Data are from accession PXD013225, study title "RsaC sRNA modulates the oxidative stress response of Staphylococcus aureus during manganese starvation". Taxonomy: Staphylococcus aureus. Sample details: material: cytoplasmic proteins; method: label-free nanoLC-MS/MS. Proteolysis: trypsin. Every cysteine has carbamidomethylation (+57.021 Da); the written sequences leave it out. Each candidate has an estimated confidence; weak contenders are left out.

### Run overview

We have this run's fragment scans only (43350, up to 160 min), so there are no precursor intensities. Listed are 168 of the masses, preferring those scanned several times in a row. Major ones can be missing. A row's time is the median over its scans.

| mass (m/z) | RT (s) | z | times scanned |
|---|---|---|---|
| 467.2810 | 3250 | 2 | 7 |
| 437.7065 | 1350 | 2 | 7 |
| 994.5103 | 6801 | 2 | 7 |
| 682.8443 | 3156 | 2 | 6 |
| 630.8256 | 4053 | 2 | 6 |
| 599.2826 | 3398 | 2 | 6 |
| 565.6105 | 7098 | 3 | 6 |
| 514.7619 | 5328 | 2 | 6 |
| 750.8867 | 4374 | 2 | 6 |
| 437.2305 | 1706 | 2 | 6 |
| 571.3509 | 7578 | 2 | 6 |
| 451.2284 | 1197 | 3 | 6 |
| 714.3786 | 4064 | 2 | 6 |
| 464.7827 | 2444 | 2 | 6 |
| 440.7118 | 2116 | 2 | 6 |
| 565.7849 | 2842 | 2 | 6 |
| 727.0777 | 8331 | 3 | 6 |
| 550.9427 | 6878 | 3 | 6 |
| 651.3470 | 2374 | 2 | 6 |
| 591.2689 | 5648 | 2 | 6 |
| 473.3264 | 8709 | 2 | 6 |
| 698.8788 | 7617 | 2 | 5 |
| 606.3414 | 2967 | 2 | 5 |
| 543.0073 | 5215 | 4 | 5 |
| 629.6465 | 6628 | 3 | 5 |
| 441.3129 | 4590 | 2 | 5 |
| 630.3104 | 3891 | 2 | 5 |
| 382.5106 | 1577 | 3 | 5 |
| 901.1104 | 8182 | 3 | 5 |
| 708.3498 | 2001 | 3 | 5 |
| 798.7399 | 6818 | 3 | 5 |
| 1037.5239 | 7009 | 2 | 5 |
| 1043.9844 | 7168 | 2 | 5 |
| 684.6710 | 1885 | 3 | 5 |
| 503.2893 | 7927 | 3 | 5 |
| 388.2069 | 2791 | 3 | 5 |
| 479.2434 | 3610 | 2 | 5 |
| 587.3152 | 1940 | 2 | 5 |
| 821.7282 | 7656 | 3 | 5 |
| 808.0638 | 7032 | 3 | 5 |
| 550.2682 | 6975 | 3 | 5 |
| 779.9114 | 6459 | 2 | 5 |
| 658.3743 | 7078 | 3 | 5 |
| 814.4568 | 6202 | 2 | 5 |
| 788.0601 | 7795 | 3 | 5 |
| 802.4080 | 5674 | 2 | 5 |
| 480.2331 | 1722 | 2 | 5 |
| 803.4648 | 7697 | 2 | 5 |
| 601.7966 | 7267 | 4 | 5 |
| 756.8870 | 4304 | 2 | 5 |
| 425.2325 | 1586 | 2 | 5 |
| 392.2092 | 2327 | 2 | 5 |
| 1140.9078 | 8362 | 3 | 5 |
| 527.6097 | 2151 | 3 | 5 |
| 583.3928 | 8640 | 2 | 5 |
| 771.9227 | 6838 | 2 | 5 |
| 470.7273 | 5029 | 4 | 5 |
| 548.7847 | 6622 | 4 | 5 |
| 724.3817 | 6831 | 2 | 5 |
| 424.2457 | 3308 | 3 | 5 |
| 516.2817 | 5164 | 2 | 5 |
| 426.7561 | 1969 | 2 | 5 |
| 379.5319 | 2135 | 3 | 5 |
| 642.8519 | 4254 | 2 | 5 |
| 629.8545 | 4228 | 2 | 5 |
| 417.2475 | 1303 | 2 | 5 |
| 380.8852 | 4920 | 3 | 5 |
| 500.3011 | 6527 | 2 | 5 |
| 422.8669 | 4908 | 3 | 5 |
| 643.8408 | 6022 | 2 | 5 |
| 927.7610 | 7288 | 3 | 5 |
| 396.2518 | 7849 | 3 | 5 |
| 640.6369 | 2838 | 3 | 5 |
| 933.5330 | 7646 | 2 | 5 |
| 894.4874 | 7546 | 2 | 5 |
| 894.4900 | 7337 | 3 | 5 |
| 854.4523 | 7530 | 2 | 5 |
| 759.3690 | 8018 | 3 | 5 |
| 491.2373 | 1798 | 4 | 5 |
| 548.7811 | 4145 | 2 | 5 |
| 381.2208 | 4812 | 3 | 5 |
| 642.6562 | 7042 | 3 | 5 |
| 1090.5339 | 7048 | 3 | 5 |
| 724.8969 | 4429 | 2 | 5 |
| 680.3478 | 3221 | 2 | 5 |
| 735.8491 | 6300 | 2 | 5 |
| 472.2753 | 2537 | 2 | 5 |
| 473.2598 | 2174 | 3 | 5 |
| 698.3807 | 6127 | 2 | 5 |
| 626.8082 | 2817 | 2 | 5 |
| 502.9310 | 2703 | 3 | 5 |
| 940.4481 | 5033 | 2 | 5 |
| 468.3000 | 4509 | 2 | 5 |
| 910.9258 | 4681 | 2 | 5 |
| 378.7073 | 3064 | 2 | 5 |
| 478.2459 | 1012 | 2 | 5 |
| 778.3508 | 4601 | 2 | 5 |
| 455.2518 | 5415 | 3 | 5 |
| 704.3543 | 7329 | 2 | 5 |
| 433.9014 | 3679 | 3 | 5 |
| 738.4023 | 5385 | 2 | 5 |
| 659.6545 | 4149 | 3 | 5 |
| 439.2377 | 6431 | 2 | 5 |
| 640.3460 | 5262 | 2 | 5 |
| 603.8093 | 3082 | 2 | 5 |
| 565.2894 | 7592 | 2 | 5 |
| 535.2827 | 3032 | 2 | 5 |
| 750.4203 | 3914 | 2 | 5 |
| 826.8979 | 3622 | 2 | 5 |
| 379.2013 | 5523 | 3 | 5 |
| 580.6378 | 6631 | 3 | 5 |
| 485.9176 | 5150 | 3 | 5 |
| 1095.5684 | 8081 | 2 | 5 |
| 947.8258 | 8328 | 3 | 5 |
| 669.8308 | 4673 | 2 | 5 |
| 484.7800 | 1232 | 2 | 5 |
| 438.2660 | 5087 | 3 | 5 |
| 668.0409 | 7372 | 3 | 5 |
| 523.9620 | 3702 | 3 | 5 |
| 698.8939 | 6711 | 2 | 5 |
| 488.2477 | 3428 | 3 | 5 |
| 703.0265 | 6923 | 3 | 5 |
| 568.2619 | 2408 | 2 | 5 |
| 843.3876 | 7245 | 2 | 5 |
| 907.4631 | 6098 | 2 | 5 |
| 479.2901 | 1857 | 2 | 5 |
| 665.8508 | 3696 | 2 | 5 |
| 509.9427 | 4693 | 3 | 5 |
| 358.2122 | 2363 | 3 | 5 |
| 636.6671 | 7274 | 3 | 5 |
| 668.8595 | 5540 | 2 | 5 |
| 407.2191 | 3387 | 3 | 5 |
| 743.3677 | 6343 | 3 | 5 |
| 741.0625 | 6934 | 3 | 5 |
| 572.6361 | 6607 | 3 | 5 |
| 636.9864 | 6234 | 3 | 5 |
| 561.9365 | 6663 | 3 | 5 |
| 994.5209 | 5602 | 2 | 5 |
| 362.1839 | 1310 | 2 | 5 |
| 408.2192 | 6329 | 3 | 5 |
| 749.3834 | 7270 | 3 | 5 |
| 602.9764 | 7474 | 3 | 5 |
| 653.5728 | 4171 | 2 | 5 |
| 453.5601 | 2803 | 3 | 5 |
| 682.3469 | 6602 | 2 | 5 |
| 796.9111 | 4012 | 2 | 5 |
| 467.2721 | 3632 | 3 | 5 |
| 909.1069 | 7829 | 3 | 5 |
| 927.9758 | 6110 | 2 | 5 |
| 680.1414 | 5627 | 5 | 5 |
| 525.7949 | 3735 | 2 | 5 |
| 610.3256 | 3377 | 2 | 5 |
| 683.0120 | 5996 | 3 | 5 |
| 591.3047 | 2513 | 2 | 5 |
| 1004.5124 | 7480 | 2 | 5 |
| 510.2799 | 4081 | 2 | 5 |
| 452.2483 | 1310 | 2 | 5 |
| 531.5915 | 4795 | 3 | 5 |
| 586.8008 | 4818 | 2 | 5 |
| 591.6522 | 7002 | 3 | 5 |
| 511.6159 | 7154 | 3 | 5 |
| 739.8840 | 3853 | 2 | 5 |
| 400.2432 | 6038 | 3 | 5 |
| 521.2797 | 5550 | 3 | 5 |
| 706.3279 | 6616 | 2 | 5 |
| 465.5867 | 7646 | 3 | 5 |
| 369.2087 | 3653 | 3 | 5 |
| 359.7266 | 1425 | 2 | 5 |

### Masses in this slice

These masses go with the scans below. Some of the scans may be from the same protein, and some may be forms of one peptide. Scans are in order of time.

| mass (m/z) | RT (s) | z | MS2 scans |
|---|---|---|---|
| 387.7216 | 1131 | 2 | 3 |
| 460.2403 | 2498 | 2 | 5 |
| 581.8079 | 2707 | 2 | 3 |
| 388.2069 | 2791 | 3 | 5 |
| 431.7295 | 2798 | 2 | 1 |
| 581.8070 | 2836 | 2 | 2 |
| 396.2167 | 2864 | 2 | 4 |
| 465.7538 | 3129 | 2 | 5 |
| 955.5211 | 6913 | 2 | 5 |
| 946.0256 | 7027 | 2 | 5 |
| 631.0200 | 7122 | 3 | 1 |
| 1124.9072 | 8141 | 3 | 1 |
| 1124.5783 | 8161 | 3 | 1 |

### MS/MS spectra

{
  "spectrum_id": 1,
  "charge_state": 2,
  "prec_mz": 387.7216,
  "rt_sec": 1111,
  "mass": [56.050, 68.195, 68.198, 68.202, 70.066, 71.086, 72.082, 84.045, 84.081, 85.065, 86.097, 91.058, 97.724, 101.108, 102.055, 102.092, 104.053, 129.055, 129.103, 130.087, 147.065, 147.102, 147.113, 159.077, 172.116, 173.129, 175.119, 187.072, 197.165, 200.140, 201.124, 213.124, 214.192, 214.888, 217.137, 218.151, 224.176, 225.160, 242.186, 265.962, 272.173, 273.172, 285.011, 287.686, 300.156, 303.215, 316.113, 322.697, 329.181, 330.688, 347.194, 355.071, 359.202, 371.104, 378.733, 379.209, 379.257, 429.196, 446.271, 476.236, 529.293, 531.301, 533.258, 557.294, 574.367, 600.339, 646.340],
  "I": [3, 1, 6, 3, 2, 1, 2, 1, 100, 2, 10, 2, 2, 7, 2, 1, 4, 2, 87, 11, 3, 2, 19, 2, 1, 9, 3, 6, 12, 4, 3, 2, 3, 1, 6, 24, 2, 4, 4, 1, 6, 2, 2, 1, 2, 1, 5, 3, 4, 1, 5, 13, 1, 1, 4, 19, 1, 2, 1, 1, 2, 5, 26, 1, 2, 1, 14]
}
Sequence: KIGEEAK
Assignment confidence: secure, 99%
Other possibilities: none in contention
Peak annotations: imm(E-H2O) at 84.045; imm(K-NH3) at 84.081; imm(L/I) at 86.097; a1 at 101.108; imm(E) at 102.055; y1-H2O at 129.103; y1-NH3 at 130.087; y1 at 147.113; y2-H2O at 200.140; y2-NH3 at 201.124; a2 at 214.192; y2 at 218.151; b2-H2O at 224.176; b2-NH3 at 225.160; b2 at 242.186; int. IGE at 300.156; int. GEE at 316.113; y3-H2O at 329.181; y3 at 347.194; prec-NH3(2+) at 379.209; int. IGEE at 429.196; y4 at 476.236; y5 at 533.258; b5 at 557.294; y6 at 646.340

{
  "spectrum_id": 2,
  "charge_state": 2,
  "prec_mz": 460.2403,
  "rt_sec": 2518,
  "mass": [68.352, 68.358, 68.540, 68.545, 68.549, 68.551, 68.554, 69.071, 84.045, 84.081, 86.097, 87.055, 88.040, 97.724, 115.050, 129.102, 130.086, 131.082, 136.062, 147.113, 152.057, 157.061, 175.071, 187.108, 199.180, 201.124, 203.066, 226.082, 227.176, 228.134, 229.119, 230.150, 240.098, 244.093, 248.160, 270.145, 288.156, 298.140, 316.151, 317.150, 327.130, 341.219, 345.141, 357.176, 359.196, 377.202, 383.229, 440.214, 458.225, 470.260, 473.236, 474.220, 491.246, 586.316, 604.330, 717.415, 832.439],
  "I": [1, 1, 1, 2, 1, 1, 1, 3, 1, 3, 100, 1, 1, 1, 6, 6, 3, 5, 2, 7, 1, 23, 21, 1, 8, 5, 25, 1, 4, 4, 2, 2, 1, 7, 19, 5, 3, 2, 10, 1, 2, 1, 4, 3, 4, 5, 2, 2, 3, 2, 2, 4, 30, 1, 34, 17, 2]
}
Sequence: SDIINETK
Assignment confidence: secure, 99%
Other possibilities: none in contention
Peak annotations: imm(E-H2O) at 84.045; imm(K-NH3) at 84.081; imm(L/I) at 86.097; imm(N) at 87.055; imm(D) at 88.040; y1-H2O at 129.102; y1-NH3 at 130.086; y1 at 147.113; a2 at 175.071; int. II-CO at 199.180; int. DI-CO at 201.124; b2 at 203.066; int. NE-H2O at 226.082; int. II at 227.176; int. IN at 228.134; int. DI at 229.119; y2-H2O at 230.150; int. NE at 244.093; y2 at 248.160; a3 at 288.156; b3-H2O at 298.140; b3 at 316.151; int. NET-H2O at 327.130; int. IIN at 341.219; int. NET at 345.141; int. INE at 357.176; y3-H2O at 359.196; y3 at 377.202; int. INET at 458.225; int. IINE at 470.260; y4-H2O at 473.236; y4-NH3 at 474.220; y4 at 491.246; y5-H2O at 586.316; y5 at 604.330; y6 at 717.415; y7 at 832.439

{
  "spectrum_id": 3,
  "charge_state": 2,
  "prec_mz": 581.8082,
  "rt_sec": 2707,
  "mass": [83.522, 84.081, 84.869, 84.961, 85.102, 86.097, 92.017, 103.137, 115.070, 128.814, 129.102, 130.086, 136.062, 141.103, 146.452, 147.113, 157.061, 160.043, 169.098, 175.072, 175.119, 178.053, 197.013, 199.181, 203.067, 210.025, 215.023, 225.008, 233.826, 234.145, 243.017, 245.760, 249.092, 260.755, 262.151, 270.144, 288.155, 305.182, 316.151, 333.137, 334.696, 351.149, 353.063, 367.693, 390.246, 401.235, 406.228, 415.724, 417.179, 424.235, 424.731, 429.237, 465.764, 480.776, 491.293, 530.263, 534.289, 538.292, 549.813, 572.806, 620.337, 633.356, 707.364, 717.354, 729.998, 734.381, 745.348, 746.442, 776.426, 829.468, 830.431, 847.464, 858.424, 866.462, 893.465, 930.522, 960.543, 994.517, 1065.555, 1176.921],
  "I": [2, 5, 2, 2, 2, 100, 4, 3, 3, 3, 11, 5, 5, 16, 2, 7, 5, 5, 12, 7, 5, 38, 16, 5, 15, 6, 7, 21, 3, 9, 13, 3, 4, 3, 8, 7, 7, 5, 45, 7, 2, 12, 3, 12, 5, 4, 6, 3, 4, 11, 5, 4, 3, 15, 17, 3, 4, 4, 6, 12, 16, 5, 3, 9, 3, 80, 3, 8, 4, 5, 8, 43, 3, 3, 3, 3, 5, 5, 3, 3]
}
Relative to scan 2, this peptide measures about 243.14 Da heavier. The peaks in common include that scan's b2 and b3. Moved by the same mass: that scan's y1 to 390.246 (y3 here), y2 to 491.293 (y4 here), y3 to 620.337 (y5 here), y4 to 734.381 (y6 here), y5 to 847.464 (y7 here).
Sequence: SDIINETKSR
Assignment confidence: secure, 99%
Other possibilities: none in contention
Peak annotations: imm(K-NH3) at 84.081; imm(L/I) at 86.097; a2 at 175.072; y1 at 175.119; b2 at 203.067; y2 at 262.151; a3 at 288.155; b3 at 316.151; y6(2+) at 367.693; y3 at 390.246; y7-NH3(2+) at 415.724; y7(2+) at 424.235; b4 at 429.237; y8(2+) at 480.776; y4 at 491.293; y9(2+) at 538.292; prec-H2O(2+) at 572.806; y5 at 620.337; y6-NH3 at 717.354; y6 at 734.381; y7-NH3 at 830.431; y7 at 847.464; y8 at 960.543

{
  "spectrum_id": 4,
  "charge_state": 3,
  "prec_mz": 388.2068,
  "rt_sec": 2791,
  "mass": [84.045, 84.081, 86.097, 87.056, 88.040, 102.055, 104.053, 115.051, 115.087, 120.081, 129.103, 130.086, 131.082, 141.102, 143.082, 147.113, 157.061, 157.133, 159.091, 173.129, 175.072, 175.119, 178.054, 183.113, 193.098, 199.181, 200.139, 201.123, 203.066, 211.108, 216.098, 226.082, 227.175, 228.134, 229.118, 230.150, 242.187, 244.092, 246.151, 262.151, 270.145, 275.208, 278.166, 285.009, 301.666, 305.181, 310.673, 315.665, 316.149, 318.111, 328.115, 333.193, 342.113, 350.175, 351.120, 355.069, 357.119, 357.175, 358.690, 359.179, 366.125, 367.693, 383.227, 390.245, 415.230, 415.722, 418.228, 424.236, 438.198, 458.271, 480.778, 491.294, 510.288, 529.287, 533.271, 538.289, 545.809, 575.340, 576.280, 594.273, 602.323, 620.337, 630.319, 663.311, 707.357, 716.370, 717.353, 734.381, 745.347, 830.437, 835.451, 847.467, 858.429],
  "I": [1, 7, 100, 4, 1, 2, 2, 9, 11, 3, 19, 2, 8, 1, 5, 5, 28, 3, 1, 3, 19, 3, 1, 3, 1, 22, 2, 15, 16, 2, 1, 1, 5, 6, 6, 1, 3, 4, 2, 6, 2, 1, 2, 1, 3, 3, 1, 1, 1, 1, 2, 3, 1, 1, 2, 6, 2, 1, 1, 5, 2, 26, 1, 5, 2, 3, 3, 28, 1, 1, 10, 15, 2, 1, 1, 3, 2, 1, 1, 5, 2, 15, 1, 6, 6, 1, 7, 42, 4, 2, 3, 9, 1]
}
The same neutral mass as scan 3, at another charge. Shared peaks include that scan's y4, y5, y6, y6(2+), y7, y7(2+), y8(2+) and y9(2+).
Sequence: SDIINETKSR
Assignment confidence: secure, 99%
Other possibilities: none in contention
Peak annotations: imm(E-H2O) at 84.045; imm(K-NH3) at 84.081; imm(L/I) at 86.097; imm(N) at 87.056; imm(D) at 88.040; imm(E) at 102.055; a2 at 175.072; y1 at 175.119; int. II-CO at 199.181; int. IN-CO at 200.139; int. DI-CO at 201.123; b2 at 203.066; int. NE-CO at 216.098; int. NE-H2O at 226.082; int. II at 227.175; int. IN at 228.134; int. DI at 229.118; int. TK at 230.150; int. NE at 244.092; y4(2+) at 246.151; y2 at 262.151; y5-H2O(2+) at 301.666; y5(2+) at 310.673; b3 at 316.149; int. INE at 357.175; y6-H2O(2+) at 358.690; y6-NH3(2+) at 359.179; y6(2+) at 367.693; y3 at 390.245; y7-H2O(2+) at 415.230; y7-NH3(2+) at 415.722; y7(2+) at 424.236; y8(2+) at 480.778; y4 at 491.294; y9-H2O(2+) at 529.287; y9(2+) at 538.289; y5-H2O at 602.323; y5 at 620.337; y6-H2O at 716.370; y6-NH3 at 717.353; y6 at 734.381; y7-NH3 at 830.437; y7 at 847.467

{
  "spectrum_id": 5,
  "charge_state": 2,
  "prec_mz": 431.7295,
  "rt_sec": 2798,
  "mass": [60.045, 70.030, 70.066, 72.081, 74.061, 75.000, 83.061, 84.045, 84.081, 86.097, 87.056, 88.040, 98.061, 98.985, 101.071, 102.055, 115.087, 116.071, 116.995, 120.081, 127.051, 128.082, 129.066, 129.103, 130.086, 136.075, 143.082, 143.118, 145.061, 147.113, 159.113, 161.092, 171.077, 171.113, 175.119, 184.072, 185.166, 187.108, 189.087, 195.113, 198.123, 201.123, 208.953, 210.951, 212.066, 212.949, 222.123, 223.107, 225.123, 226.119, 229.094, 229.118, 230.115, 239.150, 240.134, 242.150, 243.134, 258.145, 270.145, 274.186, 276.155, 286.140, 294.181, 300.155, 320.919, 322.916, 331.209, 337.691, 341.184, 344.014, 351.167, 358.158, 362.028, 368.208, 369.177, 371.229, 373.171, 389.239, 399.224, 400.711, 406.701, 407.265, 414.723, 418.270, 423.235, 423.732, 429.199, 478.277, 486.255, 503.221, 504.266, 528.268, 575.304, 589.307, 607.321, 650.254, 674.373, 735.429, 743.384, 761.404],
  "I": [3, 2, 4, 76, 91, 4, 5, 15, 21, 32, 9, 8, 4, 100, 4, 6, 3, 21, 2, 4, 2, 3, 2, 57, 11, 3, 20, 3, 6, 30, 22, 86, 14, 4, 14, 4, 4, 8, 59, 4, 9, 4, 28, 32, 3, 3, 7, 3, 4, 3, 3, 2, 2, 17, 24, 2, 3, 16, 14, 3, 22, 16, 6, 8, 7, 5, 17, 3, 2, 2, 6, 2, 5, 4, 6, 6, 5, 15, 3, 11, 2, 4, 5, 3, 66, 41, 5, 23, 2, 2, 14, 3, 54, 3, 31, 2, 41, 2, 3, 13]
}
Sequence: TSVADIEK
Assignment confidence: secure, 99%
Other possibilities: none in contention
Peak annotations: imm(S) at 60.045; imm(V) at 72.081; a1 at 74.061; imm(E-H2O) at 84.045; imm(K-NH3) at 84.081; imm(L/I) at 86.097; imm(D) at 88.040; imm(E) at 102.055; y1-H2O at 129.103; y1-NH3 at 130.086; int. VA-CO at 143.118; y1 at 147.113; int. SV-CO at 159.113; a2 at 161.092; b2-H2O at 171.077; int. VA at 171.113; int. SV at 187.108; b2 at 189.087; int. DI-CO at 201.123; int. IE-H2O at 225.123; int. DI at 229.118; int. IE at 243.134; y2-H2O at 258.145; b3-H2O at 270.145; y2 at 276.155; int. VAD at 286.140; int. ADI at 300.155; y6(2+) at 337.691; b4-H2O at 341.184; y3-H2O at 371.229; int. SVAD at 373.171; y3 at 389.239; int. VADI at 399.224; int. ADIE at 429.199; y4-H2O at 486.255; y4 at 504.266; y5 at 575.304; y6 at 674.373; y7 at 761.404

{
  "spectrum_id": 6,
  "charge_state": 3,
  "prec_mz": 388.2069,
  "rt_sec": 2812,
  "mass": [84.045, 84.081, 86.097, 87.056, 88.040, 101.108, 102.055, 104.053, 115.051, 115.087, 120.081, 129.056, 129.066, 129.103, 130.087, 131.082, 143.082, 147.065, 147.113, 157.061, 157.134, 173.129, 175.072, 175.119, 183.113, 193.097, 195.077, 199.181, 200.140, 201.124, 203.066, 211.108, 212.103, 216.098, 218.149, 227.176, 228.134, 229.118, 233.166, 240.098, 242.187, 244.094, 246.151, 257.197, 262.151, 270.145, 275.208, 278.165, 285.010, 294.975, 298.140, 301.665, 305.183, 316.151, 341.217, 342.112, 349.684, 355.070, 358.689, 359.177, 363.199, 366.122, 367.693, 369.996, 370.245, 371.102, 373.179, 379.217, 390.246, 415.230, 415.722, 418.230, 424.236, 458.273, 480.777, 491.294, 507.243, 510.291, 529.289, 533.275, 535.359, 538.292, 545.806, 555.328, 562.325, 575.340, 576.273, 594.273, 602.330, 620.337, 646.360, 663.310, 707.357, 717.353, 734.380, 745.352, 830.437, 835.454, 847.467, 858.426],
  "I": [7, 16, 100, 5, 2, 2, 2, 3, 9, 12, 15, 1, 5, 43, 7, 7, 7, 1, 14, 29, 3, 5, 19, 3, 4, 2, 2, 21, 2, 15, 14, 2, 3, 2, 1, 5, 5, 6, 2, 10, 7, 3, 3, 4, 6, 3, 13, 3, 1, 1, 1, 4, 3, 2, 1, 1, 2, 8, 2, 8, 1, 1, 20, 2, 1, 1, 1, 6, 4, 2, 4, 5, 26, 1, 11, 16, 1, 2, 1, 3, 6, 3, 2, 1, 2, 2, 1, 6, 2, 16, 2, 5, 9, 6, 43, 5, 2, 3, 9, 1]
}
The same precursor as scan 4 and at about the same time. Shared peaks include scan 4's y4(2+), y5, y6, y6(2+), y7, y7(2+), y8(2+) and y9(2+).
Sequence: SDIINETKSR
Assignment confidence: secure, 99%
Other possibilities: none in contention
Peak annotations: imm(E-H2O) at 84.045; imm(K-NH3) at 84.081; imm(L/I) at 86.097; imm(N) at 87.056; imm(D) at 88.040; imm(K) at 101.108; imm(E) at 102.055; a2 at 175.072; y1 at 175.119; int. II-CO at 199.181; int. IN-CO at 200.140; int. DI-CO at 201.124; b2 at 203.066; int. NE-CO at 216.098; int. II at 227.176; int. IN at 228.134; int. DI at 229.118; int. NE at 244.094; y4(2+) at 246.151; y2 at 262.151; b3-H2O at 298.140; y5-H2O(2+) at 301.665; b3 at 316.151; int. IIN at 341.217; y6-H2O(2+) at 358.689; y6-NH3(2+) at 359.177; y6(2+) at 367.693; y3 at 390.246; y7-H2O(2+) at 415.230; y7-NH3(2+) at 415.722; y7(2+) at 424.236; y8(2+) at 480.777; y4 at 491.294; y9-H2O(2+) at 529.289; y9(2+) at 538.292; y5-H2O at 602.330; y5 at 620.337; y6-NH3 at 717.353; y6 at 734.380; y7-NH3 at 830.437; y7 at 847.467

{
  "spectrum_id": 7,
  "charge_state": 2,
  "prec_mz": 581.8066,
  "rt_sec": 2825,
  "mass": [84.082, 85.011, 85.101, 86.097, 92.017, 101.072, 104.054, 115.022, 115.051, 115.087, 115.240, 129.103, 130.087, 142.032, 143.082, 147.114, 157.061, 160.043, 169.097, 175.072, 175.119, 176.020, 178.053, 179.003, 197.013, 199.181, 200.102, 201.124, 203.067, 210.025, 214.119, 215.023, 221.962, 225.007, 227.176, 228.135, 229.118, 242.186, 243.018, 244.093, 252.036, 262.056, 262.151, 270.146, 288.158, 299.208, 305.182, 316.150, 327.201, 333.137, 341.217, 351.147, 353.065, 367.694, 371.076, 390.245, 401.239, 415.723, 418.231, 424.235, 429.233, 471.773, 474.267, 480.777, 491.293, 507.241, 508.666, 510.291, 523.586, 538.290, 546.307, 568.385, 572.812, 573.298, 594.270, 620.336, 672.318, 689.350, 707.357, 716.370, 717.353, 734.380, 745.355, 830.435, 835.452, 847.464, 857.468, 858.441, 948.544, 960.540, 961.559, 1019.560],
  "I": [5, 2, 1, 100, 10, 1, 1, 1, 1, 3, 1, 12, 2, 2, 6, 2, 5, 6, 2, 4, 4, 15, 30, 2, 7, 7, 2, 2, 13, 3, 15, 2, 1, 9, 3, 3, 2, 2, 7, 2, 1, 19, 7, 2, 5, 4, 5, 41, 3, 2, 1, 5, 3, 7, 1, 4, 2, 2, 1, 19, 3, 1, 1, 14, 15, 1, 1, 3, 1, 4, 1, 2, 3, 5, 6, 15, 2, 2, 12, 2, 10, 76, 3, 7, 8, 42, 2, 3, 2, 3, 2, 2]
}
The same neutral mass as scan 4, at another charge. Recurring here: that scan's y4, y5, y6, y6(2+), y7, y7(2+), y8(2+) and y9(2+).
Sequence: SDIINETKSR
Assignment confidence: secure, 99%
Other possibilities: none in contention
Peak annotations: imm(K-NH3) at 84.082; imm(L/I) at 86.097; a2 at 175.072; y1 at 175.119; int. II-CO at 199.181; int. DI-CO at 201.124; b2 at 203.067; int. II at 227.176; int. IN at 228.135; int. DI at 229.118; int. NE at 244.093; y2 at 262.151; a3 at 288.158; b3 at 316.150; int. IIN at 341.217; y6(2+) at 367.694; y3 at 390.245; a4 at 401.239; y7-NH3(2+) at 415.723; y7(2+) at 424.235; b4 at 429.233; y8-H2O(2+) at 471.773; y4-NH3 at 474.267; y8(2+) at 480.777; y4 at 491.293; y9(2+) at 538.290; prec-NH3(2+) at 573.298; y5 at 620.336; b6 at 672.318; y6-H2O at 716.370; y6-NH3 at 717.353; y6 at 734.380; y7-NH3 at 830.435; y7 at 847.464; y8 at 960.540

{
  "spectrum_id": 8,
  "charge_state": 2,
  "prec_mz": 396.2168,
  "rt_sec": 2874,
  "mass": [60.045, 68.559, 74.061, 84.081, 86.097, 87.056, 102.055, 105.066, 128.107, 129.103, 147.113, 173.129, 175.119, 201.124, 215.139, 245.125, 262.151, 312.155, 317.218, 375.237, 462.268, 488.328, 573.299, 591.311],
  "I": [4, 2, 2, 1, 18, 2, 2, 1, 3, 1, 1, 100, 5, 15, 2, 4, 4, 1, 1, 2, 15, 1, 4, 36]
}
Sequence: SIESLSR
Assignment confidence: probable, 85%
Other possibilities: SLESLSR, outside chance, 15%
The sequence fits with Ile and with Leu.
Peak annotations for the first candidate: a1 at 60.045; imm(L/I) at 86.097; imm(E) at 102.055; a2 at 173.129; y1 at 175.119; b2 at 201.124; y2-NH3 at 245.125; y2 at 262.151; b3-H2O at 312.155; y3 at 375.237; y4 at 462.268; y5-H2O at 573.299; y5 at 591.311

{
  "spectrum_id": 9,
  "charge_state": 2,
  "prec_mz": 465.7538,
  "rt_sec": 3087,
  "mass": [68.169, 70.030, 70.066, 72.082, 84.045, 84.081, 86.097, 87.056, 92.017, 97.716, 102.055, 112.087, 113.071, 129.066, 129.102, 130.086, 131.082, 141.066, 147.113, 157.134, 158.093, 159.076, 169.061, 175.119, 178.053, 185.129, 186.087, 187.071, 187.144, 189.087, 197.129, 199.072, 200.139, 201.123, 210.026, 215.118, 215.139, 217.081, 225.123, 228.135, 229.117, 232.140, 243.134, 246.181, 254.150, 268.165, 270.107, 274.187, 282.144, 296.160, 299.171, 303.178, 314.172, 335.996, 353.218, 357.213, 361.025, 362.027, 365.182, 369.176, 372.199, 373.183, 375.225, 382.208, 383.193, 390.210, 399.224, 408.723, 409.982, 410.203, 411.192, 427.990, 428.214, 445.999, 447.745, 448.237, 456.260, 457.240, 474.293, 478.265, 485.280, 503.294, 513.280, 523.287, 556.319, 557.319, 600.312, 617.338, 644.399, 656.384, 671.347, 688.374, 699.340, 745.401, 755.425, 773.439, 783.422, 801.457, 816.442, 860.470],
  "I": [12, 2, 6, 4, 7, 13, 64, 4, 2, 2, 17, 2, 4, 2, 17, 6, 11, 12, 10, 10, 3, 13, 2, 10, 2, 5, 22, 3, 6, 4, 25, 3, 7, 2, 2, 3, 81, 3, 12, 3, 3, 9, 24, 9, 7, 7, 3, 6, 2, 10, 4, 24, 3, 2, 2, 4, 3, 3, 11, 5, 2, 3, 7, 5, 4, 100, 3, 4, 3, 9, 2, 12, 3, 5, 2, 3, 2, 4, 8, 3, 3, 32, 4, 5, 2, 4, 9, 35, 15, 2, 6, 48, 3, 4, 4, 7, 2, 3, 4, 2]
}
Sequence: ELANISAGR
Assignment confidence: secure, 99%
Other possibilities: none in contention
Peak annotations: imm(E-H2O) at 84.045; imm(L/I) at 86.097; imm(N) at 87.056; a1 at 102.055; imm(R-NH3) at 112.087; int. AG at 129.066; int. SA-CO at 131.082; int. SA-H2O at 141.066; int. LA-CO at 157.134; y1-NH3 at 158.093; int. SA at 159.076; y1 at 175.119; int. LA at 185.129; int. AN at 186.087; int. NI-CO at 200.139; int. IS at 201.123; a2 at 215.139; b2-H2O at 225.123; int. NI at 228.135; y2 at 232.140; b2 at 243.134; b3-H2O at 296.160; int. LAN at 299.171; y3 at 303.178; b3 at 314.172; y4-H2O at 372.199; y4-NH3 at 373.183; y4 at 390.210; b4-H2O at 410.203; b4 at 428.214; prec-NH3(2+) at 457.240; y5-H2O at 485.280; y5 at 503.294; b5-H2O at 523.287; y6-NH3 at 600.312; y6 at 617.338; y7-NH3 at 671.347; y7 at 688.374; y8 at 801.457

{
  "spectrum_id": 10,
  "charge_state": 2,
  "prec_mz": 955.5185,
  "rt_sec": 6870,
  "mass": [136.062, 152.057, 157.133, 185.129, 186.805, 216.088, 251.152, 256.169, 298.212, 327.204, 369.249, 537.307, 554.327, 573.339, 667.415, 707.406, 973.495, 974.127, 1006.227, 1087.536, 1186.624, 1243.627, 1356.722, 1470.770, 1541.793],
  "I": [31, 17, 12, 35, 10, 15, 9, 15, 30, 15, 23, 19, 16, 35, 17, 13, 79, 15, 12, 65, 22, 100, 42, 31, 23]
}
Sequence: AIIAANLGVNPTSDGEVIR
Assignment confidence: secure, 99%
Other possibilities: none in contention
Peak annotations: a2 at 157.133; b2 at 185.129; b3 at 298.212; b4 at 369.249; b6-NH3 at 537.307; b6 at 554.327; y5 at 573.339; b7 at 667.415; b8-NH3 at 707.406; y9 at 973.495; y10 at 1087.536; y11 at 1186.624; y12 at 1243.627; y13 at 1356.722; y14 at 1470.770; y15 at 1541.793

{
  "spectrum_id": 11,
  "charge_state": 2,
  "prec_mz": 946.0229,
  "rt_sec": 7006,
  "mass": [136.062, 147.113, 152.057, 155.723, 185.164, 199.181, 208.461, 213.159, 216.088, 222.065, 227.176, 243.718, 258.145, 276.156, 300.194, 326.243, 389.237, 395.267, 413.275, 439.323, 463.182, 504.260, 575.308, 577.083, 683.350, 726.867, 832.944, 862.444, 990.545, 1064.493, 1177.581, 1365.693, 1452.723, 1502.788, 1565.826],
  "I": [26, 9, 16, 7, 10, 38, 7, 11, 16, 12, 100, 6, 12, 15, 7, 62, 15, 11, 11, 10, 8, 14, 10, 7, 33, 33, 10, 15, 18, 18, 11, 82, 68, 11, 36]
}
Compared with scan 5, this peptide measures about 1028.59 Da heavier. Shared peaks include scan 5's y1, y2, y3, y4 and y5.
Sequence: LLVISPYDKTSVADIEK
Assignment confidence: secure, 99%
Other possibilities: none in contention
Peak annotations: y1 at 147.113; int. LV-CO at 185.164; a2 at 199.181; int. LV at 213.159; b2 at 227.176; y2-H2O at 258.145; y2 at 276.156; int. VIS at 300.194; b3 at 326.243; y3 at 389.237; int. LVIS at 413.275; b4 at 439.323; int. SPYD at 463.182; y4 at 504.260; y5 at 575.308; y12(2+) at 683.350; y13(2+) at 726.867; y15(2+) at 832.944; y8 at 862.444; y9 at 990.545; y12 at 1365.693; y13 at 1452.723; b14 at 1502.788; y14 at 1565.826

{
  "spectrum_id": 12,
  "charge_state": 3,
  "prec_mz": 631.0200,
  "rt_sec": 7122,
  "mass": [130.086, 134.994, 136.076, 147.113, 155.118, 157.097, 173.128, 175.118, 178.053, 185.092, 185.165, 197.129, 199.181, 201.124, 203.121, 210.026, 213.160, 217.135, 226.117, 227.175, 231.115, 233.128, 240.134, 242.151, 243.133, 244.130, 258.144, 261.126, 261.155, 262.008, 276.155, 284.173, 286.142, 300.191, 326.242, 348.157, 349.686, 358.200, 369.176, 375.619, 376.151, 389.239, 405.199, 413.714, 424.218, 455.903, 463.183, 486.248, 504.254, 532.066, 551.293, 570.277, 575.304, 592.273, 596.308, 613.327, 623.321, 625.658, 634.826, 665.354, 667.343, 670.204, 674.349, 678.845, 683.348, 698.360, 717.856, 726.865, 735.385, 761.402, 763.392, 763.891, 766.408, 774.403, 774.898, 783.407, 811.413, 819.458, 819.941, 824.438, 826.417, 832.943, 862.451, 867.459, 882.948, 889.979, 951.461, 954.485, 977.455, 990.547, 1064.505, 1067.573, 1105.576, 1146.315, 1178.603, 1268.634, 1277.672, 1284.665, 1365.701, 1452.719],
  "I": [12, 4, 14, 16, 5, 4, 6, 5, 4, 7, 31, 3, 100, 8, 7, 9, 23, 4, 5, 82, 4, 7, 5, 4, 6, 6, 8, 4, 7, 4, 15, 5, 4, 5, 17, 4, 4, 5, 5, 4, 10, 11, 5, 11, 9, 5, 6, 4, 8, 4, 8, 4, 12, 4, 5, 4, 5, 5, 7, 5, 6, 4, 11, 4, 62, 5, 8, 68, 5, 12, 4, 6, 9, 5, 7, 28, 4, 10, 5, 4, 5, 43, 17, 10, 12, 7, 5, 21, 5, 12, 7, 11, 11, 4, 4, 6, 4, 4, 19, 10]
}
The same neutral mass as scan 11, at another charge, but 2 min later. Shared peaks include scan 11's y5, y8, y9, y12, y12(2+), y13, y13(2+) and y15(2+).
Sequence: LLVISPYDKTSVADIEK
Assignment confidence: secure, 99%
Other possibilities: none in contention
Peak annotations: y1-NH3 at 130.086; imm(Y) at 136.076; y1 at 147.113; int. SP-CO at 157.097; int. IS-CO at 173.128; int. SP at 185.092; int. LV-CO at 185.165; a2 at 199.181; int. IS at 201.124; int. LV at 213.160; b2 at 227.175; int. IE at 243.133; int. DK at 244.130; y2-H2O at 258.144; y2 at 276.155; int. VAD at 286.142; int. VIS at 300.191; b3 at 326.242; int. SPY at 348.157; int. PYD at 376.151; y3 at 389.239; int. SPYD at 463.183; y5 at 575.304; y11(2+) at 634.826; y12-H2O(2+) at 674.349; y12(2+) at 683.348; y13-H2O(2+) at 717.856; y13(2+) at 726.865; y7 at 761.402; y14-H2O(2+) at 774.403; y14-NH3(2+) at 774.898; y14(2+) at 783.407; y15(2+) at 832.943; y8 at 862.451; y9 at 990.547; y10 at 1105.576; y11 at 1268.634; y12 at 1365.701; y13 at 1452.719
Apparently also in the isolation window: KPTSHFQLSTTQLYNK [z=3] - y2 at 261.155; y3 at 424.218; b5 at 551.293; b6 at 698.360; y6 at 766.408; b7 at 826.417; y7 at 867.459; y8 at 954.485; y9 at 1067.573

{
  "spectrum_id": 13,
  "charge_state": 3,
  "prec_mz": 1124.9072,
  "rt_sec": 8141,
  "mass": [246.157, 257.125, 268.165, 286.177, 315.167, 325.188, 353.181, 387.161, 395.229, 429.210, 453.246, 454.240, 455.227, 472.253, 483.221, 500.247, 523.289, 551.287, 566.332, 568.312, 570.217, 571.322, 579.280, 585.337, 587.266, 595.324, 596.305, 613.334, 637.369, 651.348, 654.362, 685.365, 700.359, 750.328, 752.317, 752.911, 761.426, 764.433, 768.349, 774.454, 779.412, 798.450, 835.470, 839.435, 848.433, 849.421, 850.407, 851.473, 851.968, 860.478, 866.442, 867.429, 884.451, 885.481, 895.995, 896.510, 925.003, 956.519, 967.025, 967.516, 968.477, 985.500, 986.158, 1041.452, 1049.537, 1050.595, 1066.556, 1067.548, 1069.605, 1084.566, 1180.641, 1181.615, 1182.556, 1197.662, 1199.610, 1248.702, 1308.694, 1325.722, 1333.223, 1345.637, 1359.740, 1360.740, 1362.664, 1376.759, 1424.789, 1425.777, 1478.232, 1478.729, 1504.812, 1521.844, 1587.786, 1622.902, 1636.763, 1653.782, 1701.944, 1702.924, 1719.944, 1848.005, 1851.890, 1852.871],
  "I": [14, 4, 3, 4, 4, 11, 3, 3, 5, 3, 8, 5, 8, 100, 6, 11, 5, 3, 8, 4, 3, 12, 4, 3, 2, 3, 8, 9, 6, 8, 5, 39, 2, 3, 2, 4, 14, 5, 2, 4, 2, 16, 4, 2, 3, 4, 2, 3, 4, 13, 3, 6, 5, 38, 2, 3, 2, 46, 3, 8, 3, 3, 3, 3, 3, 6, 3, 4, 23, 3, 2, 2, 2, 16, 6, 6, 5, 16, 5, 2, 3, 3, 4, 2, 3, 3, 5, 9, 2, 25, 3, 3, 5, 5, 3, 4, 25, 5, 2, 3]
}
Sequence: ANSNLLN(deam)GVTVDYYGAPTPVQQLASINVPEAR
Assignment confidence: probable, 95%
Other possibilities: none in contention
Peak annotations: y2 at 246.157; int. QQ at 257.125; int. SNL at 315.167; int. PVQ at 325.188; b4 at 387.161; int. PTPV at 395.229; int. NSNL at 429.210; int. PVQQ at 453.246; y4-H2O at 454.240; y4-NH3 at 455.227; y4 at 472.253; b5-NH3 at 483.221; b5 at 500.247; int. PTPVQ at 523.289; int. PVQQL at 566.332; y5 at 571.322; a6 at 585.337; b6-H2O at 595.324; b6-NH3 at 596.305; b6 at 613.334; int. PVQQLA at 637.369; int. PTPVQQ at 651.348; y12-H2O(2+) at 654.362; y6 at 685.365; y14-NH3(2+) at 752.911; y14(2+) at 761.426; b8-NH3 at 768.349; y7 at 798.450; y16-H2O(2+) at 851.473; y16-NH3(2+) at 851.968; y16(2+) at 860.478; b9-H2O at 866.442; b9-NH3 at 867.429; b9 at 884.451; y8 at 885.481; y17(2+) at 895.995; y9 at 956.519; b10-NH3 at 968.477; b10 at 985.500; b11-H2O at 1066.556; b11-NH3 at 1067.548; y10 at 1069.605; b11 at 1084.566; y11-NH3 at 1180.641; y11 at 1197.662; y12-NH3 at 1308.694; y12 at 1325.722; b13-NH3 at 1345.637; b13 at 1362.664; y13 at 1424.789; y14-NH3 at 1504.812; y14 at 1521.844; y15 at 1622.902; b16-NH3 at 1636.763; b16 at 1653.782; y16-H2O at 1701.944; y16-NH3 at 1702.924; y16 at 1719.944; y18 at 1848.005; b18 at 1851.890

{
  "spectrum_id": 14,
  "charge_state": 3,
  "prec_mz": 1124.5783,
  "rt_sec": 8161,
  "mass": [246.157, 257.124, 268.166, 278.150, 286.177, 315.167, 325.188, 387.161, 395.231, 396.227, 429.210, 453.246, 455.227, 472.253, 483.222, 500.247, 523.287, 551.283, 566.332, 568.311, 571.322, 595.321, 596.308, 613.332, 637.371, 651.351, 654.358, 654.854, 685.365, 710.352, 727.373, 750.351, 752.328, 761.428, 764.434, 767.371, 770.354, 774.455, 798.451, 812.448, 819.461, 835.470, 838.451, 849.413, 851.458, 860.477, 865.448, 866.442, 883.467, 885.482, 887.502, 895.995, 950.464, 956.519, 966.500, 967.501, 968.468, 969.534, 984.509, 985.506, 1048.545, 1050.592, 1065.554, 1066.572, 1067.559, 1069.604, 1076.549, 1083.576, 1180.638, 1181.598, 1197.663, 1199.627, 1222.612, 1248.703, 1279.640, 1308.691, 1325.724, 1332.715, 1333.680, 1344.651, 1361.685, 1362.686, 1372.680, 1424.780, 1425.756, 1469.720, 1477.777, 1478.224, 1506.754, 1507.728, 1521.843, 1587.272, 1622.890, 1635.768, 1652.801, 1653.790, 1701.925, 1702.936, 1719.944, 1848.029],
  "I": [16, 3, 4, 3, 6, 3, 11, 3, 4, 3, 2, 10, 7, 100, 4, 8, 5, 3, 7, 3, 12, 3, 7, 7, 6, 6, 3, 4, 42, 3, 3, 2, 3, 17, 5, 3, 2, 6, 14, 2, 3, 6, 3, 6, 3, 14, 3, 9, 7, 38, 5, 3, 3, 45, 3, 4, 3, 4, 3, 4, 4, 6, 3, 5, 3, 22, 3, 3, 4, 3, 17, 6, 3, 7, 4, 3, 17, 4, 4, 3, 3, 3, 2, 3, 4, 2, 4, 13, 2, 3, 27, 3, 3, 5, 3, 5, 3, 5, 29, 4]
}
Relative to scan 13, this peptide measures about 0.99 Da lighter. Shared peaks include that scan's y12, y13, y14, y14(2+), y15, y16, y16(2+) and y17(2+). Shifted by that mass: scan 13's b9 to 883.467, b10 to 984.509, b11 to 1083.576, b13 to 1361.685, b16 to 1652.801.
Sequence: ANSNLLNGVTVDYYGAPTPVQQLASINVPEAR
Assignment confidence: secure, 99%
Other possibilities: none in contention
Peak annotations: y2 at 246.157; int. QQ at 257.124; int. SNL at 315.167; int. PVQ at 325.188; b4 at 387.161; int. PTPV at 395.231; int. NSNL at 429.210; int. PVQQ at 453.246; y4-NH3 at 455.227; y4 at 472.253; b5-NH3 at 483.222; b5 at 500.247; int. PTPVQ at 523.287; int. PVQQL at 566.332; y5 at 571.322; b6-H2O at 595.321; b6-NH3 at 596.308; b6 at 613.332; int. PVQQLA at 637.371; int. PTPVQQ at 651.351; y12-H2O(2+) at 654.358; y12-NH3(2+) at 654.854; y6 at 685.365; b7-NH3 at 710.352; b7 at 727.373; y14(2+) at 761.428; b8-NH3 at 767.371; y7 at 798.451; y16(2+) at 860.477; b9-H2O at 865.448; b9-NH3 at 866.442; b9 at 883.467; y8 at 885.482; y17(2+) at 895.995; y9 at 956.519; b10-H2O at 966.500; b10 at 984.509; y10 at 1069.604; b11 at 1083.576; y11-NH3 at 1180.638; y11 at 1197.663; y12-NH3 at 1308.691; y12 at 1325.724; a13 at 1333.680; b13-NH3 at 1344.651; b13 at 1361.685; b13+i at 1362.686; y13 at 1424.780; y14 at 1521.843; y15 at 1622.890; b16-NH3 at 1635.768; b16 at 1652.801; y16-H2O at 1701.925; y16-H2O+i at 1702.936; y16 at 1719.944

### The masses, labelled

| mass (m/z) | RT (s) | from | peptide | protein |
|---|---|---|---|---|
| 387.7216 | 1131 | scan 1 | KIGEEAK | frr |
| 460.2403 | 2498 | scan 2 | SDIINETK | frr |
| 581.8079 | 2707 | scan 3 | SDIINETKSR | frr |
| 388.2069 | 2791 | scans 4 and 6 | SDIINETKSR | frr |
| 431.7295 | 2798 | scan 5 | TSVADIEK | frr |
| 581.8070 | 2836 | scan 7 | SDIINETKSR | frr |
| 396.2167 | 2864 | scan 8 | SIESLSR | frr (or a close relative) |
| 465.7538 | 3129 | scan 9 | ELANISAGR | frr |
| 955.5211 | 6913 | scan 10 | AIIAANLGVNPTSDGEVIR | frr |
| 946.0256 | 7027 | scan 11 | LLVISPYDKTSVADIEK | frr |
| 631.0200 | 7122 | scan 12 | LLVISPYDKTSVADIEK | frr |
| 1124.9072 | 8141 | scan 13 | ANSNLLN(deam)GVTVDYYGAPTPVQQLASINVPEAR | frr |
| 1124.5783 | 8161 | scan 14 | ANSNLLNGVTVDYYGAPTPVQQLASINVPEAR | frr |

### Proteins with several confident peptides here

- Scans 1, 2, 3, 4, 5, 6, 7, 8, 9, 10, 11, 12, 13 and 14: 9 peptides of Ribosome-recycling factor (frr, P68786). These scans cover residues 2-11, 15-98 and 118-124 of its 184 residues. 1 of the peptides could also come from a close relative.